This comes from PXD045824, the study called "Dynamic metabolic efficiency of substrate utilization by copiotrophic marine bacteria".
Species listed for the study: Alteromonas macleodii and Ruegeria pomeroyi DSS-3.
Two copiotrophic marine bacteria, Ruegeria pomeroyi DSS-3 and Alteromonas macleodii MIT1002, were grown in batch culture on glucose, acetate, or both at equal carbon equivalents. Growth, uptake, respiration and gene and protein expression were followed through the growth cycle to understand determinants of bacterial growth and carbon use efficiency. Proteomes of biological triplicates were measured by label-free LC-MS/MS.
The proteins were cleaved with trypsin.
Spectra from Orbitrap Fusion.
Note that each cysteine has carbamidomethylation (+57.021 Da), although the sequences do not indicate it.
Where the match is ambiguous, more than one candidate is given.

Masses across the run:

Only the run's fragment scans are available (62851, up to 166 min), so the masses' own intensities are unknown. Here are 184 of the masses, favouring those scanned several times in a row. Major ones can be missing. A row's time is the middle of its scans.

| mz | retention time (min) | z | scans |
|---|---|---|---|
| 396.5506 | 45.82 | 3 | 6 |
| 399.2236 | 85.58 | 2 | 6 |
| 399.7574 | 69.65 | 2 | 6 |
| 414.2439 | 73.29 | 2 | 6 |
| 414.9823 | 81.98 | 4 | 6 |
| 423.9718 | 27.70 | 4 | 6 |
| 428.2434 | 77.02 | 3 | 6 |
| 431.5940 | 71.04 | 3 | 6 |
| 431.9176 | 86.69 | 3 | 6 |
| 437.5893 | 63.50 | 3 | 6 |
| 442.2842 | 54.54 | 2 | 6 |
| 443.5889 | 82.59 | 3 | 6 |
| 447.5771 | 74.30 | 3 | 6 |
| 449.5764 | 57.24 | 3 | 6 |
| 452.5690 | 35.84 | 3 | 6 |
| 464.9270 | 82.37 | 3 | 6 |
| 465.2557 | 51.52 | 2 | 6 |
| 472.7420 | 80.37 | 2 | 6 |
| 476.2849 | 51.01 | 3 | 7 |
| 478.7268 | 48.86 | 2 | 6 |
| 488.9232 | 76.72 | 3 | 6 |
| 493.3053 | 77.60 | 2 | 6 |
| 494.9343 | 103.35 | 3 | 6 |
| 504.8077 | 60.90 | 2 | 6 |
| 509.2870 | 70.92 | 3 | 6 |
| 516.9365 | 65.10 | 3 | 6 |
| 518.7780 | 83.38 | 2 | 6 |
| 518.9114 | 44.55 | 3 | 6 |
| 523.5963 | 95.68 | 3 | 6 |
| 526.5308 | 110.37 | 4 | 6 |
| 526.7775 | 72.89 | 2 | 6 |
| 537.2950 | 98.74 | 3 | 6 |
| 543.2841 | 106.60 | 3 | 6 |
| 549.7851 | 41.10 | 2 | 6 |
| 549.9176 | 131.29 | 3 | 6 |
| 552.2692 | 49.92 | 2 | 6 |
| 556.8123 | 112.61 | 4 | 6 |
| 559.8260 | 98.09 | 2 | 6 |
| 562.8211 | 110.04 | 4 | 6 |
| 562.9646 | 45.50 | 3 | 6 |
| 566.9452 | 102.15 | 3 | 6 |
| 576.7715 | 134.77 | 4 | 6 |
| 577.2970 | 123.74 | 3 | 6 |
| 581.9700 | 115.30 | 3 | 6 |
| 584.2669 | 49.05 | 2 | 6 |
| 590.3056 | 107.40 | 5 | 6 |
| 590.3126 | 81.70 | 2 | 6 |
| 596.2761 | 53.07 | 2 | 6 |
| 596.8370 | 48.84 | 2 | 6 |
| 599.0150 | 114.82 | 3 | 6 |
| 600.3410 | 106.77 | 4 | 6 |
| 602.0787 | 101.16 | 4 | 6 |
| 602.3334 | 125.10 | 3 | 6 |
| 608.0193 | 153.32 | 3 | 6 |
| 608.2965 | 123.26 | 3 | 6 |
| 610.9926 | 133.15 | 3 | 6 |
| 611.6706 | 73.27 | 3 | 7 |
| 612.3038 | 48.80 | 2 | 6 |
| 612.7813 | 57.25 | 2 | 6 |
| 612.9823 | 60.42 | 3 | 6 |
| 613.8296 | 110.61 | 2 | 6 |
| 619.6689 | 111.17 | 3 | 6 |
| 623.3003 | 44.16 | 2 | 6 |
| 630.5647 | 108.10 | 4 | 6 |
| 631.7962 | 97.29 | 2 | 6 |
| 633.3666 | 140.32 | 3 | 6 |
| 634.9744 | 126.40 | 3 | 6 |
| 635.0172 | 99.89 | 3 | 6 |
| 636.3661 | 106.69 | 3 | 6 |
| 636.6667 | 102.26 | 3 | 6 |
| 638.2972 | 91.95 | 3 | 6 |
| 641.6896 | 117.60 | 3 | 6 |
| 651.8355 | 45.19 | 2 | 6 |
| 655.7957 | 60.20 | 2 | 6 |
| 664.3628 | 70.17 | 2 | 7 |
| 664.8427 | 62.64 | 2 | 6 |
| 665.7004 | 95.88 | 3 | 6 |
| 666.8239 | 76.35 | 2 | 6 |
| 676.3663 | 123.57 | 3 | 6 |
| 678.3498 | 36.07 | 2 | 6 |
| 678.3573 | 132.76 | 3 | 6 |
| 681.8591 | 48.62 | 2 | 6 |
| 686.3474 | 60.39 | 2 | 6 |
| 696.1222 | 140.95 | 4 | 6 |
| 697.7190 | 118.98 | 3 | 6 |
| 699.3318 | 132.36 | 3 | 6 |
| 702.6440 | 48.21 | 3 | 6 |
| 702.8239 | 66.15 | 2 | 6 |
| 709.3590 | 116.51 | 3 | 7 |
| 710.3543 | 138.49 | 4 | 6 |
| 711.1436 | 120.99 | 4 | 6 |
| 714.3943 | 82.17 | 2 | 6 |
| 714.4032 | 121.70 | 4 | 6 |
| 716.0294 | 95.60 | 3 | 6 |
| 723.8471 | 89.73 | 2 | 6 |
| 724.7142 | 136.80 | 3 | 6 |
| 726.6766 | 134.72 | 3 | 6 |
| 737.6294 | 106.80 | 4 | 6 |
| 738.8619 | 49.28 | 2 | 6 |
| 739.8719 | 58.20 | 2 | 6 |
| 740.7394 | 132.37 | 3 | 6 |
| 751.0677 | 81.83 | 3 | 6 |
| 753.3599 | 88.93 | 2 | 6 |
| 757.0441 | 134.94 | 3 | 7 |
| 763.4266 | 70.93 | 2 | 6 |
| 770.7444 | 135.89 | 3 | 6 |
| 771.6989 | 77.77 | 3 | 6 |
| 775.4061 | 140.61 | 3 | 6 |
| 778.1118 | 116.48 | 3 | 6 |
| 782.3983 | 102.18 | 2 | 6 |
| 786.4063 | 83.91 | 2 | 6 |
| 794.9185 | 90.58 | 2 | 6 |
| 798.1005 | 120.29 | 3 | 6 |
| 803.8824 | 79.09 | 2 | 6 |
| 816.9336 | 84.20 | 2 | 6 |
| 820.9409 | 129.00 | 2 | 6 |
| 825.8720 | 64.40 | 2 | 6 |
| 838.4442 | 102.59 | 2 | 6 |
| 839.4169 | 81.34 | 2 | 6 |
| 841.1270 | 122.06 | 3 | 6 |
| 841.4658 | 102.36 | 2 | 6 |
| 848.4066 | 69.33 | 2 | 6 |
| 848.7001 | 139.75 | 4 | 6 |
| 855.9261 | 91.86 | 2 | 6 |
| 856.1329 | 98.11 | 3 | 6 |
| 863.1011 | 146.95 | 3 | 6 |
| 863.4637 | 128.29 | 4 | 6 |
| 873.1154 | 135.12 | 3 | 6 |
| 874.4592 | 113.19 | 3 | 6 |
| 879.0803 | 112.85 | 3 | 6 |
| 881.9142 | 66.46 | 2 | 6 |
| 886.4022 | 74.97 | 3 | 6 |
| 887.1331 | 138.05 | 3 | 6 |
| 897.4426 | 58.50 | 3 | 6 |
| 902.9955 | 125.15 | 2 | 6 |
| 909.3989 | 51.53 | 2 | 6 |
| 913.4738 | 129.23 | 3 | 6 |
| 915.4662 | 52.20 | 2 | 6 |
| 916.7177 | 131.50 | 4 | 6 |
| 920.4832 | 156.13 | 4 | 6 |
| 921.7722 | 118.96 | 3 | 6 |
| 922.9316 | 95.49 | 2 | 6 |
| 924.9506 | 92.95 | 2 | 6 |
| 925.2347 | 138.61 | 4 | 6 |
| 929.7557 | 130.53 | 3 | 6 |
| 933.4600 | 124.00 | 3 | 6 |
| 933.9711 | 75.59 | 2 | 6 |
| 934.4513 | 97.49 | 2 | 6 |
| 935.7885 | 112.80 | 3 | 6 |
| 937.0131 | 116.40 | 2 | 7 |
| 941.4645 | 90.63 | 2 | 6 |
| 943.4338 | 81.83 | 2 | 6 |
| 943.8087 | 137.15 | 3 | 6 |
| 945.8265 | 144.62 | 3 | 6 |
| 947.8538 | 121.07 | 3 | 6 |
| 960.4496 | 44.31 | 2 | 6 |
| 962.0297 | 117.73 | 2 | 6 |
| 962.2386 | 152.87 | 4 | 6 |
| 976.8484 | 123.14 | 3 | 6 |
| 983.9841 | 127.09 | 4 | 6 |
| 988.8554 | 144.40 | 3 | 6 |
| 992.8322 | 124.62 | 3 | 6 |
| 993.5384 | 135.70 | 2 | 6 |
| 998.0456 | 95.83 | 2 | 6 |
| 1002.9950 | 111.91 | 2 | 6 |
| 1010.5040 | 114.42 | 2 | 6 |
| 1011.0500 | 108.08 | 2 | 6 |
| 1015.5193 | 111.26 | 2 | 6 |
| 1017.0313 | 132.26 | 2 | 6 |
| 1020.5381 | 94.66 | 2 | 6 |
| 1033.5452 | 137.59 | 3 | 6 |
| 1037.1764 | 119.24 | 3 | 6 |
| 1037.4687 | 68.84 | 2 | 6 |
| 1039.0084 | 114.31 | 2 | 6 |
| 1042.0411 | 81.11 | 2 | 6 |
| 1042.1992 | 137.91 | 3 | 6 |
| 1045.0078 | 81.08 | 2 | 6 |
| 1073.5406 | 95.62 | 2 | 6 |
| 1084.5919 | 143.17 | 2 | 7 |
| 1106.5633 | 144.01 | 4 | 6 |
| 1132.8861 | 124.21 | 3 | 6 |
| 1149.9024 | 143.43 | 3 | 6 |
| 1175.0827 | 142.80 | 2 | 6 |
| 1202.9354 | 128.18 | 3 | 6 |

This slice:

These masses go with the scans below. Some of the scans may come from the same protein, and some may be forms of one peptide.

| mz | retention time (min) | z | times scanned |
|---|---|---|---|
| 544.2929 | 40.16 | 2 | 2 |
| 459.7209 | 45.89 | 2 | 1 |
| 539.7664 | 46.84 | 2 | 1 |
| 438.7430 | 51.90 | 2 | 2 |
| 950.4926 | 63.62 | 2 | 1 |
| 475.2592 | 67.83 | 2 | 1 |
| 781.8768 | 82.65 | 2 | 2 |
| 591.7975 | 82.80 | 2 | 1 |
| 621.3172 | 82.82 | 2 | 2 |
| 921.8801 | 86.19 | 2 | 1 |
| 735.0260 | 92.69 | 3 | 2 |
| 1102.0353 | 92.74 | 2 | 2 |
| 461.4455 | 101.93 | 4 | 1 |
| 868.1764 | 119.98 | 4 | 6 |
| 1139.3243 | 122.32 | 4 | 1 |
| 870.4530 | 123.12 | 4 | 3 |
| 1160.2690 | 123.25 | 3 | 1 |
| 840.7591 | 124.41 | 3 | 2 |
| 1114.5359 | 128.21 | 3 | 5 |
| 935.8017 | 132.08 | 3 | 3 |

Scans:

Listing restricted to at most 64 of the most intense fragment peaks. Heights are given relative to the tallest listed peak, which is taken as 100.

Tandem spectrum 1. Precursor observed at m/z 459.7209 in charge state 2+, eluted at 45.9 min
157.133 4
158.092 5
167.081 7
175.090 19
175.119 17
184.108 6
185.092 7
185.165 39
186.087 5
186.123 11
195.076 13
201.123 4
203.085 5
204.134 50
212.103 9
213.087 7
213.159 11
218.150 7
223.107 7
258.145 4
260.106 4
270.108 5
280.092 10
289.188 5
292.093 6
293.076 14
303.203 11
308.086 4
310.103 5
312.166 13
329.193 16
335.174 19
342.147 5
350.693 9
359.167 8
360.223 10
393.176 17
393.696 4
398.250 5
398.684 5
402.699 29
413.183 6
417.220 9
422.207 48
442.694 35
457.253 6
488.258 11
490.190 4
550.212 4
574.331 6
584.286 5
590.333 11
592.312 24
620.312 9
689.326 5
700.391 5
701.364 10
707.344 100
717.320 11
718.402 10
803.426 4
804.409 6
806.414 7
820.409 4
Assigned peaks:
- 184.108: a2
- 185.092: int PD-CO
- 186.123: y2-H2O
- 195.076: b2-NH3
- 201.123: int LS
- 204.134: y2
- 212.103: b2
- 213.087: int PD
- 258.145: int GLS
- 270.108: int PDG
- 310.103: b3-NH3
- 335.174: y3
- 393.696: y8-H2O^2
- 402.699: y8^2
- 422.207: y4
- 592.312: y6
- 689.326: y7-H2O
- 707.344: y7
Top candidate: NPDGLSMGK
Reliability: high
From: Transcriptional regulator, MarR family (SPOA0452, Q5LLB8)

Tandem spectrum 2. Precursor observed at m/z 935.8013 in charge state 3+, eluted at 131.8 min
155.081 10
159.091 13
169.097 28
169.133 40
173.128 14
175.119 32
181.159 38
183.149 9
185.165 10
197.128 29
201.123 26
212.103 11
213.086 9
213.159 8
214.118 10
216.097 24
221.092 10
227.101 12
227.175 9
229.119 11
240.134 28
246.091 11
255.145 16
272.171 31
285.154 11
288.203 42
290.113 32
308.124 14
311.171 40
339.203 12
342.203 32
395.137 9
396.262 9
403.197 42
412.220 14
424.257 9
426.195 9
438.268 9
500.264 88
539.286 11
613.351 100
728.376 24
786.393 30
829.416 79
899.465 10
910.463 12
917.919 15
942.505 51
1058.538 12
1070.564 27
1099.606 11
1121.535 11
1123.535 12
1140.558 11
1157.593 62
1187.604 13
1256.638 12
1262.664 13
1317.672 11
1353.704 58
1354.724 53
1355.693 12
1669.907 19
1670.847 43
Assigned peaks:
- 169.133: int PV-CO
- 173.128: int SI-CO
- 175.119: y1
- 185.165: int IV-CO
- 197.128: int PV
- 201.123: int SI
- 213.086: int DP
- 213.159: int IV
- 214.118: int VN
- 216.097: int SQ
- 221.092: b2
- 229.119: int DL
- 255.145: y2-NH3
- 272.171: y2
- 290.113: b3-H2O
- 308.124: b3
- 311.171: int PVN
- 395.137: int YAC
- 403.197: b4-H2O
- 412.220: int PVSQ
- 424.257: int PVNI
- 426.195: int DPVN
- 500.264: y4
- 613.351: y5
- 728.376: y6
- 829.416: y7
- 942.505: y8
- 1058.538: b10
- 1070.564: y9
- 1140.558: y10-NH3
- 1157.593: y10
- 1353.704: y12
Top candidate: GYSIVDPVNIYACPVSQLTDLPMPR
Reliability: high
From: Acetyltransferase, GNAT family (SPO3758, Q5LM05)

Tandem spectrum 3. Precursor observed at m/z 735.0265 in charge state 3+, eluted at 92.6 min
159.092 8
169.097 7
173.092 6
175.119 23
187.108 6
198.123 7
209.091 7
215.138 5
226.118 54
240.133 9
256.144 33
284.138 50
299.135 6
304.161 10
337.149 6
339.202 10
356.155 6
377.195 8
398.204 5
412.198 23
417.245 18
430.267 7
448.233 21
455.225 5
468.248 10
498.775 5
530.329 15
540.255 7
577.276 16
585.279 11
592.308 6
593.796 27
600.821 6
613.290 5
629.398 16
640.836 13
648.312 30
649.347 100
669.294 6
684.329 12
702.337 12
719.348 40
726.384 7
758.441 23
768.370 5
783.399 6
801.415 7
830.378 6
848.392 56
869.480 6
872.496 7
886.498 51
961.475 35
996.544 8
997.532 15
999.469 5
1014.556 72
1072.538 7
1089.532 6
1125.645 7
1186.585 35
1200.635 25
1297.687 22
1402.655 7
Assigned peaks:
- 169.097: b2-H2O
- 175.119: y1
- 187.108: b2
- 240.133: b3-H2O
- 339.202: int PQI
- 377.195: y3
- 398.204: b5-H2O
- 448.233: y4
- 577.276: y5
- 585.279: y11-NH3^2
- 593.796: y11^2
- 613.290: b8-H2O
- 648.312: y6
- 684.329: b9-H2O
- 702.337: b9
- 719.348: y7
- 783.399: b10-H2O
- 801.415: b10
- 830.378: y8-H2O
- 848.392: y8
- 961.475: y9
- 999.469: b12-H2O
- 1089.532: y10
- 1186.585: y11
- 1402.655: y13
Top candidate: VSAASASGAVSEPQIEAAEAAMR
Reliability: high
From: Acetyltransferase, GNAT family (SPO3758, Q5LM05)
Apparently also in the isolation window: ATPWQQEVILER, charge 2, m/z 735.39; its peaks: b2 173.092, y2 304.161, y3 417.245, y4 530.329, y5 629.398, y6 758.441, y7 886.498, y8 1014.556, y9 1200.635, y10 1297.687

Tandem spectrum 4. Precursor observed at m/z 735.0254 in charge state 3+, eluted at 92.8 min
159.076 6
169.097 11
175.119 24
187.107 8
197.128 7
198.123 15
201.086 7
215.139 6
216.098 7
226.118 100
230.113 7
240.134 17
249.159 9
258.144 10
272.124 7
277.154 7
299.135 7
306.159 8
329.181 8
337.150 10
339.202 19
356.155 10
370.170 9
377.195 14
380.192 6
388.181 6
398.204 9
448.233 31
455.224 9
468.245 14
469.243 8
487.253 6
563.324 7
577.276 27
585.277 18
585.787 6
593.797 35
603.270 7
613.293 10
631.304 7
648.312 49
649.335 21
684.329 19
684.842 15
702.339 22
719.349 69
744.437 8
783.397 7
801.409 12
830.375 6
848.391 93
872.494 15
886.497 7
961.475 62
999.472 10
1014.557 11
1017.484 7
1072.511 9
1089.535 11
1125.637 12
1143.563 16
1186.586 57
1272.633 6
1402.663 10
Same precursor as scan 3 and at about the same time. Recurring here: that scan's y6, y7, y8, y9, y10, y11, y11^2 and y13.
Assigned peaks:
- 159.076: int SA
- 169.097: b2-H2O
- 175.119: y1
- 187.107: b2
- 198.123: int PQ-CO
- 201.086: int EA
- 216.098: int ASG
- 226.118: int PQ
- 230.113: int SAA
- 240.134: b3-H2O
- 258.144: b3
- 272.124: int EAA
- 306.159: y2
- 329.181: b4
- 339.202: int PQI
- 377.195: y3
- 398.204: b5-H2O
- 448.233: y4
- 468.245: int EPQI
- 469.243: b6-H2O
- 487.253: b6
- 577.276: y5
- 593.797: y11^2
- 613.293: b8-H2O
- 631.304: b8
- 648.312: y6
- 684.329: b9-H2O
- 702.339: b9
- 719.349: y7
- 783.397: b10-H2O
- 801.409: b10
- 830.375: y8-H2O
- 848.391: y8
- 961.475: y9
- 999.472: b12-H2O
- 1017.484: b12
- 1072.511: y10-NH3
- 1089.535: y10
- 1186.586: y11
- 1402.663: y13
Top candidate: VSAASASGAVSEPQIEAAEAAMR
Reliability: high
From: Acetyltransferase, GNAT family (SPO3758, Q5LM05)

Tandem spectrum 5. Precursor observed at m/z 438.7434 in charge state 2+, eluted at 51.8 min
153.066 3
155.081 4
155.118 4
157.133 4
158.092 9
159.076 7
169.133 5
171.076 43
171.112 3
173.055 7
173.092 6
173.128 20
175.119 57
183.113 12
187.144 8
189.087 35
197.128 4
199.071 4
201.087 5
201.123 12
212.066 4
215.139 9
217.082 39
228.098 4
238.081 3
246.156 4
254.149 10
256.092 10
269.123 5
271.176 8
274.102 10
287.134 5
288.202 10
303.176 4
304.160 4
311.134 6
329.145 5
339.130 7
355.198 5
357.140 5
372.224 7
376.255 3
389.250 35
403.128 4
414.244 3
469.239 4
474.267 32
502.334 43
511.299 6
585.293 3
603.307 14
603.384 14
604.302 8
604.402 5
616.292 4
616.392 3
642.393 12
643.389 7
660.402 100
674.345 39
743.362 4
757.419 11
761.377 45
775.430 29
Assigned peaks:
- 158.092: y1-NH3
- 159.076: int GT
- 173.055: int DG
- 175.119: y1
- 187.144: int TL-CO
- 189.087: a2
- 197.128: int TL-H2O
- 199.071: b2-H2O
- 215.139: int TL
- 217.082: b2
- 256.092: b3-H2O
- 271.176: y2-NH3
- 274.102: b3
- 288.202: y2
- 357.140: b4-H2O
- 372.224: y3-NH3
- 389.250: y3
- 502.334: y4
- 603.384: y5
- 642.393: y6-H2O
- 660.402: y6
- 757.419: y7-H2O
- 775.430: y7
Top candidate: TDGTLTLR
Reliability: high
From: Acetyltransferase, GNAT family (SPO3758, Q5LM05)

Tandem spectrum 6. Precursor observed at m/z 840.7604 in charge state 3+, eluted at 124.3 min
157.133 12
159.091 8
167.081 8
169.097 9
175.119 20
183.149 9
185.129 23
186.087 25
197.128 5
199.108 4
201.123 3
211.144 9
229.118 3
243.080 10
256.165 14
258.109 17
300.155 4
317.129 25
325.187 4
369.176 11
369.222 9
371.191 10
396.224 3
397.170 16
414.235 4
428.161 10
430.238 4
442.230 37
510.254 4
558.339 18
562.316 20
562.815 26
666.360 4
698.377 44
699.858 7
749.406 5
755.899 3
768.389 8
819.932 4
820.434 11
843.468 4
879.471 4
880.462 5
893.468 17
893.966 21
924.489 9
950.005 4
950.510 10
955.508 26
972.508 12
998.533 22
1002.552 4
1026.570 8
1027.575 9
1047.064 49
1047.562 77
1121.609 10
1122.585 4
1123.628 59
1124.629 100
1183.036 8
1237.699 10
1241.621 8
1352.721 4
Assigned peaks:
- 175.119: y1
- 243.080: b2
- 428.161: b4
- 558.339: y6
- 755.899: y15^2
- 819.932: y16^2
- 843.468: y9
- 893.468: y17^2
- 893.966: y17^2 13C
- 950.005: y18^2
- 972.508: y10
- 998.533: y19^2
- 1047.064: y20^2
- 1047.562: y20^2 13C
- 1241.621: y13
Top candidate: [Gln->pyro-Glu]-QMGQPPLFQLRPGDEGLDAALAGR
Reliability: high
From: Acetyltransferase, GNAT family (SPO3758, Q5LM05)
Apparently also in the isolation window: AIAADIPPEINWVIR, charge 2, m/z 839.47; its peaks: b2 185.129, b3 256.165, b5 442.230, y8 1026.570, y9 1123.628

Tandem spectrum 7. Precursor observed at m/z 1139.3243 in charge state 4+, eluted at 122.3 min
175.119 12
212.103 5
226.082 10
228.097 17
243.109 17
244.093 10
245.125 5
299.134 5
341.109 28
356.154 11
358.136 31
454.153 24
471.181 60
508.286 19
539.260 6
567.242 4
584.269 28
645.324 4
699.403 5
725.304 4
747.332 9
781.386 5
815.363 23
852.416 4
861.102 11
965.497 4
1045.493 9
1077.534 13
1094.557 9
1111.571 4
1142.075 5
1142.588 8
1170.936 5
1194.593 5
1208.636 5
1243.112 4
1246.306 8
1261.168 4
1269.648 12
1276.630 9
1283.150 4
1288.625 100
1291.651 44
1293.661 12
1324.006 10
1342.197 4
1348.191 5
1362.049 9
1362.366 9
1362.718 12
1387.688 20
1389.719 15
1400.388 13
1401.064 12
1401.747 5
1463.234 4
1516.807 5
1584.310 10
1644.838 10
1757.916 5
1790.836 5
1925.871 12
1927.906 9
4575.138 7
Assigned peaks: nothing assigned
Top candidate: unassigned

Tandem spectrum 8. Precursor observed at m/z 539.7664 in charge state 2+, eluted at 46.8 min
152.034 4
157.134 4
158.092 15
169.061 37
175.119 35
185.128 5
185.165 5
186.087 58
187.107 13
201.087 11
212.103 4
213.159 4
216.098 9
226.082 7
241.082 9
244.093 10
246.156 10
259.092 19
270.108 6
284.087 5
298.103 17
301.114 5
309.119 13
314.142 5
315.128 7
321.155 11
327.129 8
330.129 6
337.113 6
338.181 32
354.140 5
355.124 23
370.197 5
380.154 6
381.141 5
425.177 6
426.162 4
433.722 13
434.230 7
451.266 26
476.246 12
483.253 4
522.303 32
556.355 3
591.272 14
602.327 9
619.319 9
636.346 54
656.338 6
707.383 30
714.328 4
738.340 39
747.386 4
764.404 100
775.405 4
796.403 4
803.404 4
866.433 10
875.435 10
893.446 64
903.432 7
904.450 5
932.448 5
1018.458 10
Assigned peaks:
- 157.134: int AL-CO
- 158.092: a2
- 169.061: b2-NH3
- 175.119: y1
- 185.128: int AL
- 186.087: b2
- 216.098: int NE-CO
- 226.082: int NE-H2O
- 244.093: int NE
- 298.103: b3-NH3
- 301.114: int NEG
- 315.128: b3
- 321.155: y2-NH3
- 338.181: y2
- 354.140: b4-H2O
- 355.124: b4-NH3
- 425.177: b5-H2O
- 426.162: b5-NH3
- 451.266: y3
- 522.303: y4
- 619.319: y5-NH3
- 636.346: y5
- 707.383: y6
- 764.404: y7
- 875.435: y8-H2O
- 893.446: y8
Top candidate: ANEGANALYR
Reliability: high
From: Acetyltransferase, GNAT family (SPO3758, Q5LM05)

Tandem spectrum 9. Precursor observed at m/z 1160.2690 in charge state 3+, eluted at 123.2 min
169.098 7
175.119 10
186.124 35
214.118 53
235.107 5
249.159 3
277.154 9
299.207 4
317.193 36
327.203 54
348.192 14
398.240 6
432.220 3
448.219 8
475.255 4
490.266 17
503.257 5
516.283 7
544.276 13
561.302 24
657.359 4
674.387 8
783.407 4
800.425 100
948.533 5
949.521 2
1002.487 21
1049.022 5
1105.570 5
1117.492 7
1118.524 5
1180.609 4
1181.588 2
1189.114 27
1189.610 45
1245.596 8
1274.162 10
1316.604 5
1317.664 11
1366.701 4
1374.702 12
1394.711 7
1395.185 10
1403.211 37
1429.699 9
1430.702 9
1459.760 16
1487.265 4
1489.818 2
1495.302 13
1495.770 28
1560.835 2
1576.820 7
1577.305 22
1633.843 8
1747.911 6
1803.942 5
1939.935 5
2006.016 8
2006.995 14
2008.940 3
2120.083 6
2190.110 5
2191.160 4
Assigned peaks:
- 169.098: int PA
- 175.119: y1
- 186.124: a2
- 214.118: b2
- 235.107: int YA
- 249.159: int LY-CO
- 277.154: int LY
- 299.207: a3
- 317.193: y3
- 327.203: b3
- 348.192: int LYA
- 432.220: y4
- 490.266: b4
- 503.257: y5
- 544.276: b5-NH3
- 561.302: b5
- 657.359: b6-NH3
- 674.387: b6
- 783.407: y8-NH3
- 800.425: y8
- 1002.487: y10
- 1189.114: y23^2
- 1189.610: y23^2 13C
- 1274.162: y25^2
- 1316.604: y13
- 1374.702: y27^2
- 1403.211: y28^2
- 1429.699: y14
- 1430.702: y14 13C
- 1459.760: y29^2
- 1939.935: y19
Top candidate: NVLYAIGNSGLPALRPVAQDLAQDSDPTVADAAR
Reliability: high
From: Epoxyqueuosine reductase (queG, Q5LM00)

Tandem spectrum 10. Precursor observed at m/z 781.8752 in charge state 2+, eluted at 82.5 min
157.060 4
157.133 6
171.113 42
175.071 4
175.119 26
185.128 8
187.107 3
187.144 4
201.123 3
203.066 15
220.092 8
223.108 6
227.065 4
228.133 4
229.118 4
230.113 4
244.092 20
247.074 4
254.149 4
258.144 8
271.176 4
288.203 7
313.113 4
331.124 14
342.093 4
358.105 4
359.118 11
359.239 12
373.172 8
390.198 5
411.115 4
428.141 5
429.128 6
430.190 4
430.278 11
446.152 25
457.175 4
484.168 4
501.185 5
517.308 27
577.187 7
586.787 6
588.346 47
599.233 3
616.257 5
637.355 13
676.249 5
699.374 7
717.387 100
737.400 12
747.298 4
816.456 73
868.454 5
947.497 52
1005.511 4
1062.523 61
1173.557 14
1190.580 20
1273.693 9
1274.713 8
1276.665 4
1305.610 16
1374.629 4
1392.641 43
Assigned peaks:
- 157.133: int AL-CO
- 171.113: b2
- 175.071: int SD-CO
- 175.119: y1
- 185.128: int AL
- 187.107: int VS
- 201.123: int VE-CO
- 203.066: int SD
- 229.118: int VE
- 230.113: int ASA
- 244.092: int DQ
- 247.074: int DM
- 258.144: b3
- 271.176: y2-NH3
- 288.203: y2
- 313.113: int SDQ-H2O
- 331.124: int SDQ
- 359.118: int DQD
- 359.239: y3
- 373.172: b4
- 430.190: int VSDQ
- 430.278: y4
- 446.152: int SDQD
- 517.308: y5
- 586.787: y11-H2O^2
- 588.346: y6
- 599.233: b6-NH3
- 616.257: b6
- 699.374: y7-H2O
- 717.387: y7
- 747.298: b7
- 816.456: y8
- 947.497: y9
- 1062.523: y10
- 1173.557: y11-NH3
- 1190.580: y11
- 1305.610: y12
- 1374.629: y13-H2O
- 1392.641: y13
Top candidate: AVSDQDMVEASAALR
Reliability: high
From: Transcriptional regulator, MarR family (SPOA0452, Q5LLB8)

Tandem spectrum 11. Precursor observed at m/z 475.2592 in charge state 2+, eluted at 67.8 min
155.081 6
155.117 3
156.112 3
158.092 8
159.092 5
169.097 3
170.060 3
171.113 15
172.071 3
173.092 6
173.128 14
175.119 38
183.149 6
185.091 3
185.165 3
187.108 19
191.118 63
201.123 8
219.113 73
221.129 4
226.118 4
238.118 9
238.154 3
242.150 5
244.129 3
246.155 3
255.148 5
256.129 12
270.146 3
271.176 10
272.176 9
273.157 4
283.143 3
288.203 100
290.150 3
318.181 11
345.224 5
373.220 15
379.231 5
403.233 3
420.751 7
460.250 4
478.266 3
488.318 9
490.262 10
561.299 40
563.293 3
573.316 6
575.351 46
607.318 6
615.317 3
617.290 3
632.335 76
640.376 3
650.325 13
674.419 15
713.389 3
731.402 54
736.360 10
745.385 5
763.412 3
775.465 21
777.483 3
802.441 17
Assigned peaks:
- 158.092: y1-NH3
- 171.113: int AV
- 175.119: y1
- 191.118: a2
- 219.113: b2
- 242.150: int AVA
- 271.176: y2-NH3
- 288.203: y2
- 318.181: b3
- 403.233: y3
- 460.250: b5
- 490.262: y4
- 561.299: y5
- 632.335: y6
- 713.389: y7-H2O
- 731.402: y7
- 802.441: y8
Top candidate: FAVAASDLR
Reliability: high
From: Epoxyqueuosine reductase (queG, Q5LM00)
Apparently also in the isolation window: ATTVSSILR, charge 2, m/z 474.28; its peaks: b2 173.092, y4 488.318, y5 575.351, y6 674.419, y7 775.465

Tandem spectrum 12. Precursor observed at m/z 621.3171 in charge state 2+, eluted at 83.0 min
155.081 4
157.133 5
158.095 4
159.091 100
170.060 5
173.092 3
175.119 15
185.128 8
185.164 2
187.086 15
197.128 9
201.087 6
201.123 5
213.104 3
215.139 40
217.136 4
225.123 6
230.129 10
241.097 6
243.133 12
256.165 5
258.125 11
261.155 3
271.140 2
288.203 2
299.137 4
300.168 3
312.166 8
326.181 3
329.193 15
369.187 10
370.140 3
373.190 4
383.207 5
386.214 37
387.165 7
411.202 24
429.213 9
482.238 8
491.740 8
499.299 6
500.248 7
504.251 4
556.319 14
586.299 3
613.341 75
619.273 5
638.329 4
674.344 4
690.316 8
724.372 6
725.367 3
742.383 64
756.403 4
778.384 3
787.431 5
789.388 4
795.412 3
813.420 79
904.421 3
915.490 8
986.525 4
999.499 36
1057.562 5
Assigned peaks:
- 155.081: int GP
- 158.095: y1-NH3
- 159.091: immonium W
- 173.092: int AE-CO
- 175.119: y1
- 201.087: int AE
- 215.139: a2
- 225.123: b2-H2O
- 230.129: int WA-CO
- 243.133: b2
- 258.125: int WA
- 300.168: int LW
- 312.166: y3-NH3
- 329.193: y3
- 369.187: y4-NH3
- 386.214: y4
- 387.165: int WAE
- 411.202: b3-H2O
- 429.213: b3
- 482.238: b4-H2O
- 491.740: y10-NH3^2
- 499.299: y5
- 500.248: b4
- 556.319: y6
- 613.341: y7
- 724.372: y8-H2O
- 742.383: y8
- 795.412: y9-H2O
- 813.420: y9
- 999.499: y10
Top candidate: ELWAEGGIGPGR
Reliability: high
From: Acetyltransferase, GNAT family (SPO3758, Q5LM05)
Apparently also in the isolation window: LAAAGALEEAGLR, charge 2, m/z 621.35; its peaks: b2 185.128, b3 256.165, y2 288.203, y6 674.344, y7 787.431, y9 915.490, y10 986.525, y11 1057.562

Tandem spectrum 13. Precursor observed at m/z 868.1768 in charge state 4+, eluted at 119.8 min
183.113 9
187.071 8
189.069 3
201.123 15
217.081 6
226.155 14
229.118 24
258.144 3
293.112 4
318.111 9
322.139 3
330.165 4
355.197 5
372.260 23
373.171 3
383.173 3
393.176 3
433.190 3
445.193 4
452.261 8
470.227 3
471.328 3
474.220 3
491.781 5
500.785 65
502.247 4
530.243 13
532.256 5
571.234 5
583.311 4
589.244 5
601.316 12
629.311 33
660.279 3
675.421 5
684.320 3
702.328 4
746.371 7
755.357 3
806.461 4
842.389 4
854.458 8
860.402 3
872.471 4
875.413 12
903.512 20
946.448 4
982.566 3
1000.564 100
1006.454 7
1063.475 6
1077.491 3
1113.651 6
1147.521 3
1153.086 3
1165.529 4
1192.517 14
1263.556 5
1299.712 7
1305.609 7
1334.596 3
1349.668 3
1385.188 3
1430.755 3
Assigned peaks: nothing assigned
Top candidate: unidentified

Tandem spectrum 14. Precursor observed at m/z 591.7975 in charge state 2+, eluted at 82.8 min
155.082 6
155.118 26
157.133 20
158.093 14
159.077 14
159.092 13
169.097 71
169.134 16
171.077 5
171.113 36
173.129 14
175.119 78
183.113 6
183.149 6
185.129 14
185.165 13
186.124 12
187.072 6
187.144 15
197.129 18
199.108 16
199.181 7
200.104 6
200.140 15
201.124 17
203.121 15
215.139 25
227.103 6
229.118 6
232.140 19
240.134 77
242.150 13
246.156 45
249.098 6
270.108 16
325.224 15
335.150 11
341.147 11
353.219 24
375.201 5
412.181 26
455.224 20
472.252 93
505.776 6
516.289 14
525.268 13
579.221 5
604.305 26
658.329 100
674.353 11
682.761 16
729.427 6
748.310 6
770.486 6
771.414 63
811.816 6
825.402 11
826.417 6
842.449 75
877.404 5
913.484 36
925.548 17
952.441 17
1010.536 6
Assigned peaks:
- 157.133: int AL-CO
- 158.093: y1-NH3
- 159.092: immonium W
- 169.097: int PA
- 175.119: y1
- 185.129: int AL
- 199.108: int PE-CO
- 227.103: int PE
- 240.134: int PAA
- 246.156: y2
- 270.108: b3
- 341.147: b4
- 353.219: int PAAL
- 375.201: y3
- 412.181: b5
- 455.224: y4-NH3
- 472.252: y4
- 505.776: y9^2
- 525.268: b6
- 658.329: y5
- 771.414: y6
- 842.449: y7
- 913.484: y8
- 1010.536: y9
Top candidate: GDPAALWPEAR
Reliability: high
From: Epoxyqueuosine reductase (queG, Q5LM00)

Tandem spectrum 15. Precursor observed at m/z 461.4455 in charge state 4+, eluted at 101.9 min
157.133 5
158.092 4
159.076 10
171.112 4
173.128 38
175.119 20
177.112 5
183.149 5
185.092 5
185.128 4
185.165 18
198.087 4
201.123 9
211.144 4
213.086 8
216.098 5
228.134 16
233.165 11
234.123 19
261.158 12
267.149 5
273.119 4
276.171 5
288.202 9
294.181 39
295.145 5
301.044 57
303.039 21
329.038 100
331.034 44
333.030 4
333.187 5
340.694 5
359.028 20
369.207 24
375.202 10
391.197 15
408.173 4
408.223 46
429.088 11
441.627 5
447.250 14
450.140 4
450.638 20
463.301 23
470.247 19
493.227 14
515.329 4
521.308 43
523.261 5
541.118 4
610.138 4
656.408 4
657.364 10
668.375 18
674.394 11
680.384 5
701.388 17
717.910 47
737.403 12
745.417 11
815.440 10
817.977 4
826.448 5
Assigned peaks:
- 261.158: y2
Top candidate: IYGCDDCLAACPWNK
Reliability: low
From: Epoxyqueuosine reductase (queG, Q5LM00), if the peptide is right

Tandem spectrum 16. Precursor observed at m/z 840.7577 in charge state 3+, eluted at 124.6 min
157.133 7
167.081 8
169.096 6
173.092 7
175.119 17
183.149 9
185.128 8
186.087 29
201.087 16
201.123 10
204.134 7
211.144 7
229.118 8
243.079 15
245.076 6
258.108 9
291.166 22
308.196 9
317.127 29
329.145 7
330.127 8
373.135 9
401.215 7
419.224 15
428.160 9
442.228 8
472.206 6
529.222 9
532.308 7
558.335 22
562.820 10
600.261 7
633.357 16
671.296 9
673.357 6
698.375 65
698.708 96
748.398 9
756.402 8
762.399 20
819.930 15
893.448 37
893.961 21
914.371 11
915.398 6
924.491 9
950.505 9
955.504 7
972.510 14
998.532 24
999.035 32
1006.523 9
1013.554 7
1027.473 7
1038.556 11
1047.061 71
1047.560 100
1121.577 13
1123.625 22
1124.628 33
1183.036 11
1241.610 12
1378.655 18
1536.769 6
Same precursor as scan 6 and at about the same time. The peaks in common include scan 6's b4, y1, y6, y10, y13, y16^2, y19^2 and y20^2.
Assigned peaks:
- 175.119: y1
- 243.079: b2
- 258.108: int DAA
- 308.196: int PPL
- 317.127: int MGQ
- 428.160: b4
- 558.335: y6
- 673.357: y7
- 819.930: y16^2
- 972.510: y10
- 998.532: y19^2
- 999.035: y19^2 13C
- 1047.061: y20^2
- 1047.560: y20^2 13C
- 1241.610: y13
Top candidate: [Gln->pyro-Glu]-QMGQPPLFQLRPGDEGLDAALAGR
Reliability: fairly high
From: Acetyltransferase, GNAT family (SPO3758, Q5LM05)

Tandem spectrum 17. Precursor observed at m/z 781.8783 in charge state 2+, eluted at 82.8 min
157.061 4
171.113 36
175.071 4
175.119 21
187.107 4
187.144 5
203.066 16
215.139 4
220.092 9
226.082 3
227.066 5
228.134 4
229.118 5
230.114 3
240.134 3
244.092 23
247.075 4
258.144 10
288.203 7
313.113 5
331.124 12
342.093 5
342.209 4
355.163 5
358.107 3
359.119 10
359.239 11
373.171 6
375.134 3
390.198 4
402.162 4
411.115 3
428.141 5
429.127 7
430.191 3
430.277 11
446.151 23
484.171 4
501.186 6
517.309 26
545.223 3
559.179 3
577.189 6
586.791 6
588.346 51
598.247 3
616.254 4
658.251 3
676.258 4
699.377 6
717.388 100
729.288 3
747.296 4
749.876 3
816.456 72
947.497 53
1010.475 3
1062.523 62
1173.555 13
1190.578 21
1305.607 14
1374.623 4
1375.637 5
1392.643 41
Same precursor as scan 10 and at about the same time. The peaks in common include that scan's y6, y7, y8, y9, y10, y11, y12 and y13.
Assigned peaks:
- 171.113: b2
- 175.071: int SD-CO
- 175.119: y1
- 187.107: int VS
- 203.066: int SD
- 229.118: int VE
- 230.114: int ASA
- 240.134: b3-H2O
- 244.092: int DQ
- 247.075: int DM
- 258.144: b3
- 288.203: y2
- 313.113: int SDQ-H2O
- 331.124: int SDQ
- 355.163: b4-H2O
- 359.119: int DQD
- 359.239: y3
- 373.171: b4
- 375.134: int QDM
- 430.191: int VSDQ
- 430.277: y4
- 446.151: int SDQD
- 517.309: y5
- 586.791: y11-H2O^2
- 588.346: y6
- 598.247: b6-H2O
- 616.254: b6
- 699.377: y7-H2O
- 717.388: y7
- 729.288: b7-H2O
- 747.296: b7
- 816.456: y8
- 947.497: y9
- 1062.523: y10
- 1173.555: y11-NH3
- 1190.578: y11
- 1305.607: y12
- 1374.623: y13-H2O
- 1375.637: y13-H2O 13C
- 1392.643: y13
Top candidate: AVSDQDMVEASAALR
Reliability: high
From: Transcriptional regulator, MarR family (SPOA0452, Q5LLB8)

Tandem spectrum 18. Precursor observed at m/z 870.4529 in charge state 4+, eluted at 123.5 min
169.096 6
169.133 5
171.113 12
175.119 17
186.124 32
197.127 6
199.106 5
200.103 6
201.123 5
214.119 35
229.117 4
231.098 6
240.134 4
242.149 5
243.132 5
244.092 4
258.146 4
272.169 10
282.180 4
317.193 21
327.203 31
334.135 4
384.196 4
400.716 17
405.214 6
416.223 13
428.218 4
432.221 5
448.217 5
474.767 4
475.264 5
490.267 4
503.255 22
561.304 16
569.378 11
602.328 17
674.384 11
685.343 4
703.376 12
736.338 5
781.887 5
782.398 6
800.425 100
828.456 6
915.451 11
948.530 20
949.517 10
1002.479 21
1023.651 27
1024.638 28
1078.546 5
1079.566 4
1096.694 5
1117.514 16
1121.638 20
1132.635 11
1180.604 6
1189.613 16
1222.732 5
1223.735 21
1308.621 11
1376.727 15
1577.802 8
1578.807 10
Same neutral mass as scan 9, at another charge and at about the same time. Shared peaks include that scan's b5, b6, y1, y3, y4, y5, y8 and y10.
Assigned peaks:
- 169.096: int PA
- 169.133: int PV-CO
- 171.113: int IG
- 175.119: y1
- 186.124: a2
- 197.127: int PV
- 199.106: int PT
- 200.103: int AQ
- 201.123: int TV
- 214.119: b2
- 229.117: int DL
- 240.134: int SGL-H2O
- 242.149: int AIG
- 244.092: int QD
- 258.146: int SGL
- 282.180: int LPA
- 317.193: y3
- 327.203: b3
- 400.716: y8^2
- 405.214: int YAIG
- 432.221: y4
- 490.267: b4
- 503.255: y5
- 561.304: b5
- 602.328: y6
- 674.384: b6
- 703.376: y7
- 800.425: y8
- 915.451: y9
- 1002.479: y10
- 1117.514: y11
- 1180.604: y23-NH3^2
Top candidate: NVLYAIGNSGLPALRPVAQDLAQDSDPTVADAAR
Reliability: fairly high
From: Epoxyqueuosine reductase (queG, Q5LM00)

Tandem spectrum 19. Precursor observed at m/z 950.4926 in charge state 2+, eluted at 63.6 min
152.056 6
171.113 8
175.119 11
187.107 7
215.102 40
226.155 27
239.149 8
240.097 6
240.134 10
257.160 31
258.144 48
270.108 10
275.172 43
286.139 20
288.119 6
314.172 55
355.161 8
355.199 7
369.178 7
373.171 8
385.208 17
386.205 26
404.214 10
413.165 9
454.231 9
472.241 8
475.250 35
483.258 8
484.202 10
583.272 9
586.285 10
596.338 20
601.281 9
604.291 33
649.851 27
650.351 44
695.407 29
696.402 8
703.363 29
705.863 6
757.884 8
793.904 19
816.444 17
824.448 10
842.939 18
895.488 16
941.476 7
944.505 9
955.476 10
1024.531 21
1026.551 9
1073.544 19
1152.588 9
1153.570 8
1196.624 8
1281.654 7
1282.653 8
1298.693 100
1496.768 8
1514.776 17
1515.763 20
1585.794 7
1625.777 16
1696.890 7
Assigned peaks: nothing assigned
Top candidate: no confident match

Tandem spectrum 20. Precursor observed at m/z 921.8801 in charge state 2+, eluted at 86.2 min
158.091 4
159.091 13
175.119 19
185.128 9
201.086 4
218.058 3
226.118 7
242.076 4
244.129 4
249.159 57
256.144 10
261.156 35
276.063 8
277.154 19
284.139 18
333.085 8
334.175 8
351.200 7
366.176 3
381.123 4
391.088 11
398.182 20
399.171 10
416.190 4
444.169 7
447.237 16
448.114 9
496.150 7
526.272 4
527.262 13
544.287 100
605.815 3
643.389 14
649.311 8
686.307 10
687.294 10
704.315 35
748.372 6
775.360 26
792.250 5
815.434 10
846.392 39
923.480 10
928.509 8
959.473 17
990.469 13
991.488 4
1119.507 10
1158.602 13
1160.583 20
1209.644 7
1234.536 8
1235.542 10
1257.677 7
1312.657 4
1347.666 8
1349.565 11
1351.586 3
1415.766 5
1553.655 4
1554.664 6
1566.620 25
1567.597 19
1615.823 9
Assigned peaks:
- 159.091: immonium W
- 185.128: int LA
- 218.058: int GC
- 244.129: y2-NH3
- 249.159: a2
- 256.144: int PW-CO
- 261.156: y2
- 276.063: int CD
- 277.154: b2
- 284.139: int PW
- 333.085: int GCD
- 334.175: b3
- 381.123: int YGC
- 391.088: int CDD
- 398.182: int PWN
- 444.169: int CPW
- 447.237: y3
- 448.114: int GCDD
- 496.150: int YGCD
- 527.262: y4-NH3
- 544.287: y4
- 687.294: y5-NH3
- 704.315: y5
- 775.360: y6
- 846.392: y7
- 959.473: y8
- 1119.507: y9
- 1234.536: y10
- 1235.542: y10 13C
- 1349.565: y11
- 1566.620: y13
Top candidate: IYGCDDCLAACPWNK
Reliability: high
From: Epoxyqueuosine reductase (queG, Q5LM00)
Apparently also in the isolation window: KVAEGTVTEIGDLGLNAR, charge 2, m/z 922.00; its peaks: y1 175.119, y6 643.389, y8 815.434, y12 1257.677, y16 1615.823

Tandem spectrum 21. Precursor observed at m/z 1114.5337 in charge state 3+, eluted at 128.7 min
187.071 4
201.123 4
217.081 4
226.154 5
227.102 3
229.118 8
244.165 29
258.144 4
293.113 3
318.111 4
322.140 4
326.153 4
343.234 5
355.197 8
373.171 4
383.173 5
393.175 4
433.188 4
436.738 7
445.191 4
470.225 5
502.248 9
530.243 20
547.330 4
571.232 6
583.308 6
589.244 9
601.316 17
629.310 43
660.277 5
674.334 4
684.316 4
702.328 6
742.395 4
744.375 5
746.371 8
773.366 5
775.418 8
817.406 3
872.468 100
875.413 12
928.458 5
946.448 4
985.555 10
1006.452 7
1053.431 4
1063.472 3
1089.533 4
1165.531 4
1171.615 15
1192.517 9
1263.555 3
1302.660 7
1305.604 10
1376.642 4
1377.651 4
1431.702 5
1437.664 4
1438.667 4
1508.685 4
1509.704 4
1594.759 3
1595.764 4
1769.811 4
Assigned peaks: nothing assigned
Top candidate: no reliable match

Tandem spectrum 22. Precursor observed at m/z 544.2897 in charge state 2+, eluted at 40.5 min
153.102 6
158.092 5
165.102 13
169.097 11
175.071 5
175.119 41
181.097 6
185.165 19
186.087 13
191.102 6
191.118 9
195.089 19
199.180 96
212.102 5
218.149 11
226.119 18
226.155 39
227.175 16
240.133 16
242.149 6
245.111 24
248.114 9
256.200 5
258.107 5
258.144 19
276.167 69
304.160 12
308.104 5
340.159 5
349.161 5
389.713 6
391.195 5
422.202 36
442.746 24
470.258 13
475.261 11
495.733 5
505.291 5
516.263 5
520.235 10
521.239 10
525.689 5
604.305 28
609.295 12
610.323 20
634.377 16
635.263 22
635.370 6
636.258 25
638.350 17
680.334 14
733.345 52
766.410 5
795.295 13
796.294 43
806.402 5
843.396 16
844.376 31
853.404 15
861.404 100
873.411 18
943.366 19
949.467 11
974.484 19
Assigned peaks:
- 191.102: y2
- 199.180: a2
- 227.175: b2
- 422.202: y7-H2O^2
- 475.261: y4
- 604.305: y5
- 733.345: y6
- 843.396: y7-H2O
- 844.376: y7-NH3
- 861.404: y7
- 974.484: y8
Top candidate: LLQEERQTA
Reliability: high
From: Acetyltransferase, GNAT family (SPO3758, Q5LM05)
Apparently also in the isolation window: AAFCDEDTR, charge 2, m/z 542.72; its peaks: y1 175.119, y2 276.167, y3 391.195, y4 520.235, y5 635.263, y6 795.295

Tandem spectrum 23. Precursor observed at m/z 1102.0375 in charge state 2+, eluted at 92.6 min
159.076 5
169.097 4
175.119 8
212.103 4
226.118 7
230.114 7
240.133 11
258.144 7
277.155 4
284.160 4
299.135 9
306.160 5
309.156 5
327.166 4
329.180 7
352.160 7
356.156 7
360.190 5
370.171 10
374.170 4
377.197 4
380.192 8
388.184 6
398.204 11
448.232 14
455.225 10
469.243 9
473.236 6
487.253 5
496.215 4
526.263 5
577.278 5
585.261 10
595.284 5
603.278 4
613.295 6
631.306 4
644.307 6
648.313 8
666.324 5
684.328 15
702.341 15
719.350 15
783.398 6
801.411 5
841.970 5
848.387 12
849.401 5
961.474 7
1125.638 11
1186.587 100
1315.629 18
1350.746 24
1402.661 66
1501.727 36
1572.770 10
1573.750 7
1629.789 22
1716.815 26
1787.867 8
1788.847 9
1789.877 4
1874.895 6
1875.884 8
Same neutral mass as scan 3, in a different charge state and at about the same time. The peaks in common include scan 3's y4, y5, y6, y7, y8, y9, y11 and y13.
Assigned peaks:
- 159.076: int SA
- 169.097: b2-H2O
- 175.119: y1
- 212.103: int SAA-H2O
- 226.118: int PQ
- 230.114: int SAA
- 240.133: b3-H2O
- 258.144: b3
- 306.160: y2
- 329.180: b4
- 377.197: y3
- 398.204: b5-H2O
- 448.232: y4
- 469.243: b6-H2O
- 487.253: b6
- 577.278: y5
- 613.295: b8-H2O
- 631.306: b8
- 648.313: y6
- 684.328: b9-H2O
- 702.341: b9
- 719.350: y7
- 783.398: b10-H2O
- 801.411: b10
- 848.387: y8
- 961.474: y9
- 1186.587: y11
- 1315.629: y12
- 1402.661: y13
- 1501.727: y14
- 1572.770: y15
- 1629.789: y16
- 1716.815: y17
- 1787.867: y18
- 1874.895: y19
- 1875.884: y19 13C
Top candidate: VSAASASGAVSEPQIEAAEAAMR
Reliability: high
From: Acetyltransferase, GNAT family (SPO3758, Q5LM05)

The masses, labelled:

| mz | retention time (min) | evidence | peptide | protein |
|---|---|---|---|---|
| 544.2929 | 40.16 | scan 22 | LLQEERQTA | Acetyltransferase, GNAT family (Q5LM05) |
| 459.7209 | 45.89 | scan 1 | NPDGLSMGK | Transcriptional regulator, MarR family (Q5LLB8) |
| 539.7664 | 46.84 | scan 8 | ANEGANALYR | Acetyltransferase, GNAT family (Q5LM05) |
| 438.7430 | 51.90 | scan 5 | TDGTLTLR | Acetyltransferase, GNAT family (Q5LM05) |
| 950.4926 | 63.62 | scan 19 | unlabelled | - |
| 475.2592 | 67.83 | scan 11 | FAVAASDLR | queG |
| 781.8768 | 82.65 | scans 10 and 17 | AVSDQDMVEASAALR | Transcriptional regulator, MarR family (Q5LLB8) |
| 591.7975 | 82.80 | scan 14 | GDPAALWPEAR | queG |
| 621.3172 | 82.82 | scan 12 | ELWAEGGIGPGR | Acetyltransferase, GNAT family (Q5LM05) |
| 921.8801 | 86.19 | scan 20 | IYGCDDCLAACPWNK | queG |
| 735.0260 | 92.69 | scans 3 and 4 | VSAASASGAVSEPQIEAAEAAMR | Acetyltransferase, GNAT family (Q5LM05) |
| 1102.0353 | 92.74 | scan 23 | VSAASASGAVSEPQIEAAEAAMR | Acetyltransferase, GNAT family (Q5LM05) |
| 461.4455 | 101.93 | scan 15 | IYGCDDCLAACPWNK (uncertain) | queG, if the peptide is right |
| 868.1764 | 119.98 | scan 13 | unlabelled | - |
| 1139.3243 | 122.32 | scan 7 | unlabelled | - |
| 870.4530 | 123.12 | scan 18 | NVLYAIGNSGLPALRPVAQDLAQDSDPTVADAAR | queG |
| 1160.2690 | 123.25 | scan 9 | NVLYAIGNSGLPALRPVAQDLAQDSDPTVADAAR | queG |
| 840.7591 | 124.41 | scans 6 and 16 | [Gln->pyro-Glu]-QMGQPPLFQLRPGDEGLDAALAGR | Acetyltransferase, GNAT family (Q5LM05) |
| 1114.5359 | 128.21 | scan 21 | unlabelled | - |
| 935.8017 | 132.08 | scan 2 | GYSIVDPVNIYACPVSQLTDLPMPR | Acetyltransferase, GNAT family (Q5LM05) |

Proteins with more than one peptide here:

- Scans 1, 10 and 17: 2 peptides of Transcriptional regulator, MarR family (SPOA0452, Q5LLB8). These scans cover residues 56-64 and 130-144 of its 157 residues.
- Scans 2, 3, 4, 5, 6, 8, 12, 16, 22 and 23: 7 peptides of Acetyltransferase, GNAT family (SPO3758, Q5LM05). These scans cover residues 20-27, 36-107, 122-133, 211-220 and 234-242 of its 242 residues.
- Scans 9, 11, 14, 18 and 20: 4 peptides of Epoxyqueuosine reductase (queG, Q5LM00). These scans cover residues 59-69, 237-260 and 303-336 of its 346 residues. Scan 15 may belong here too.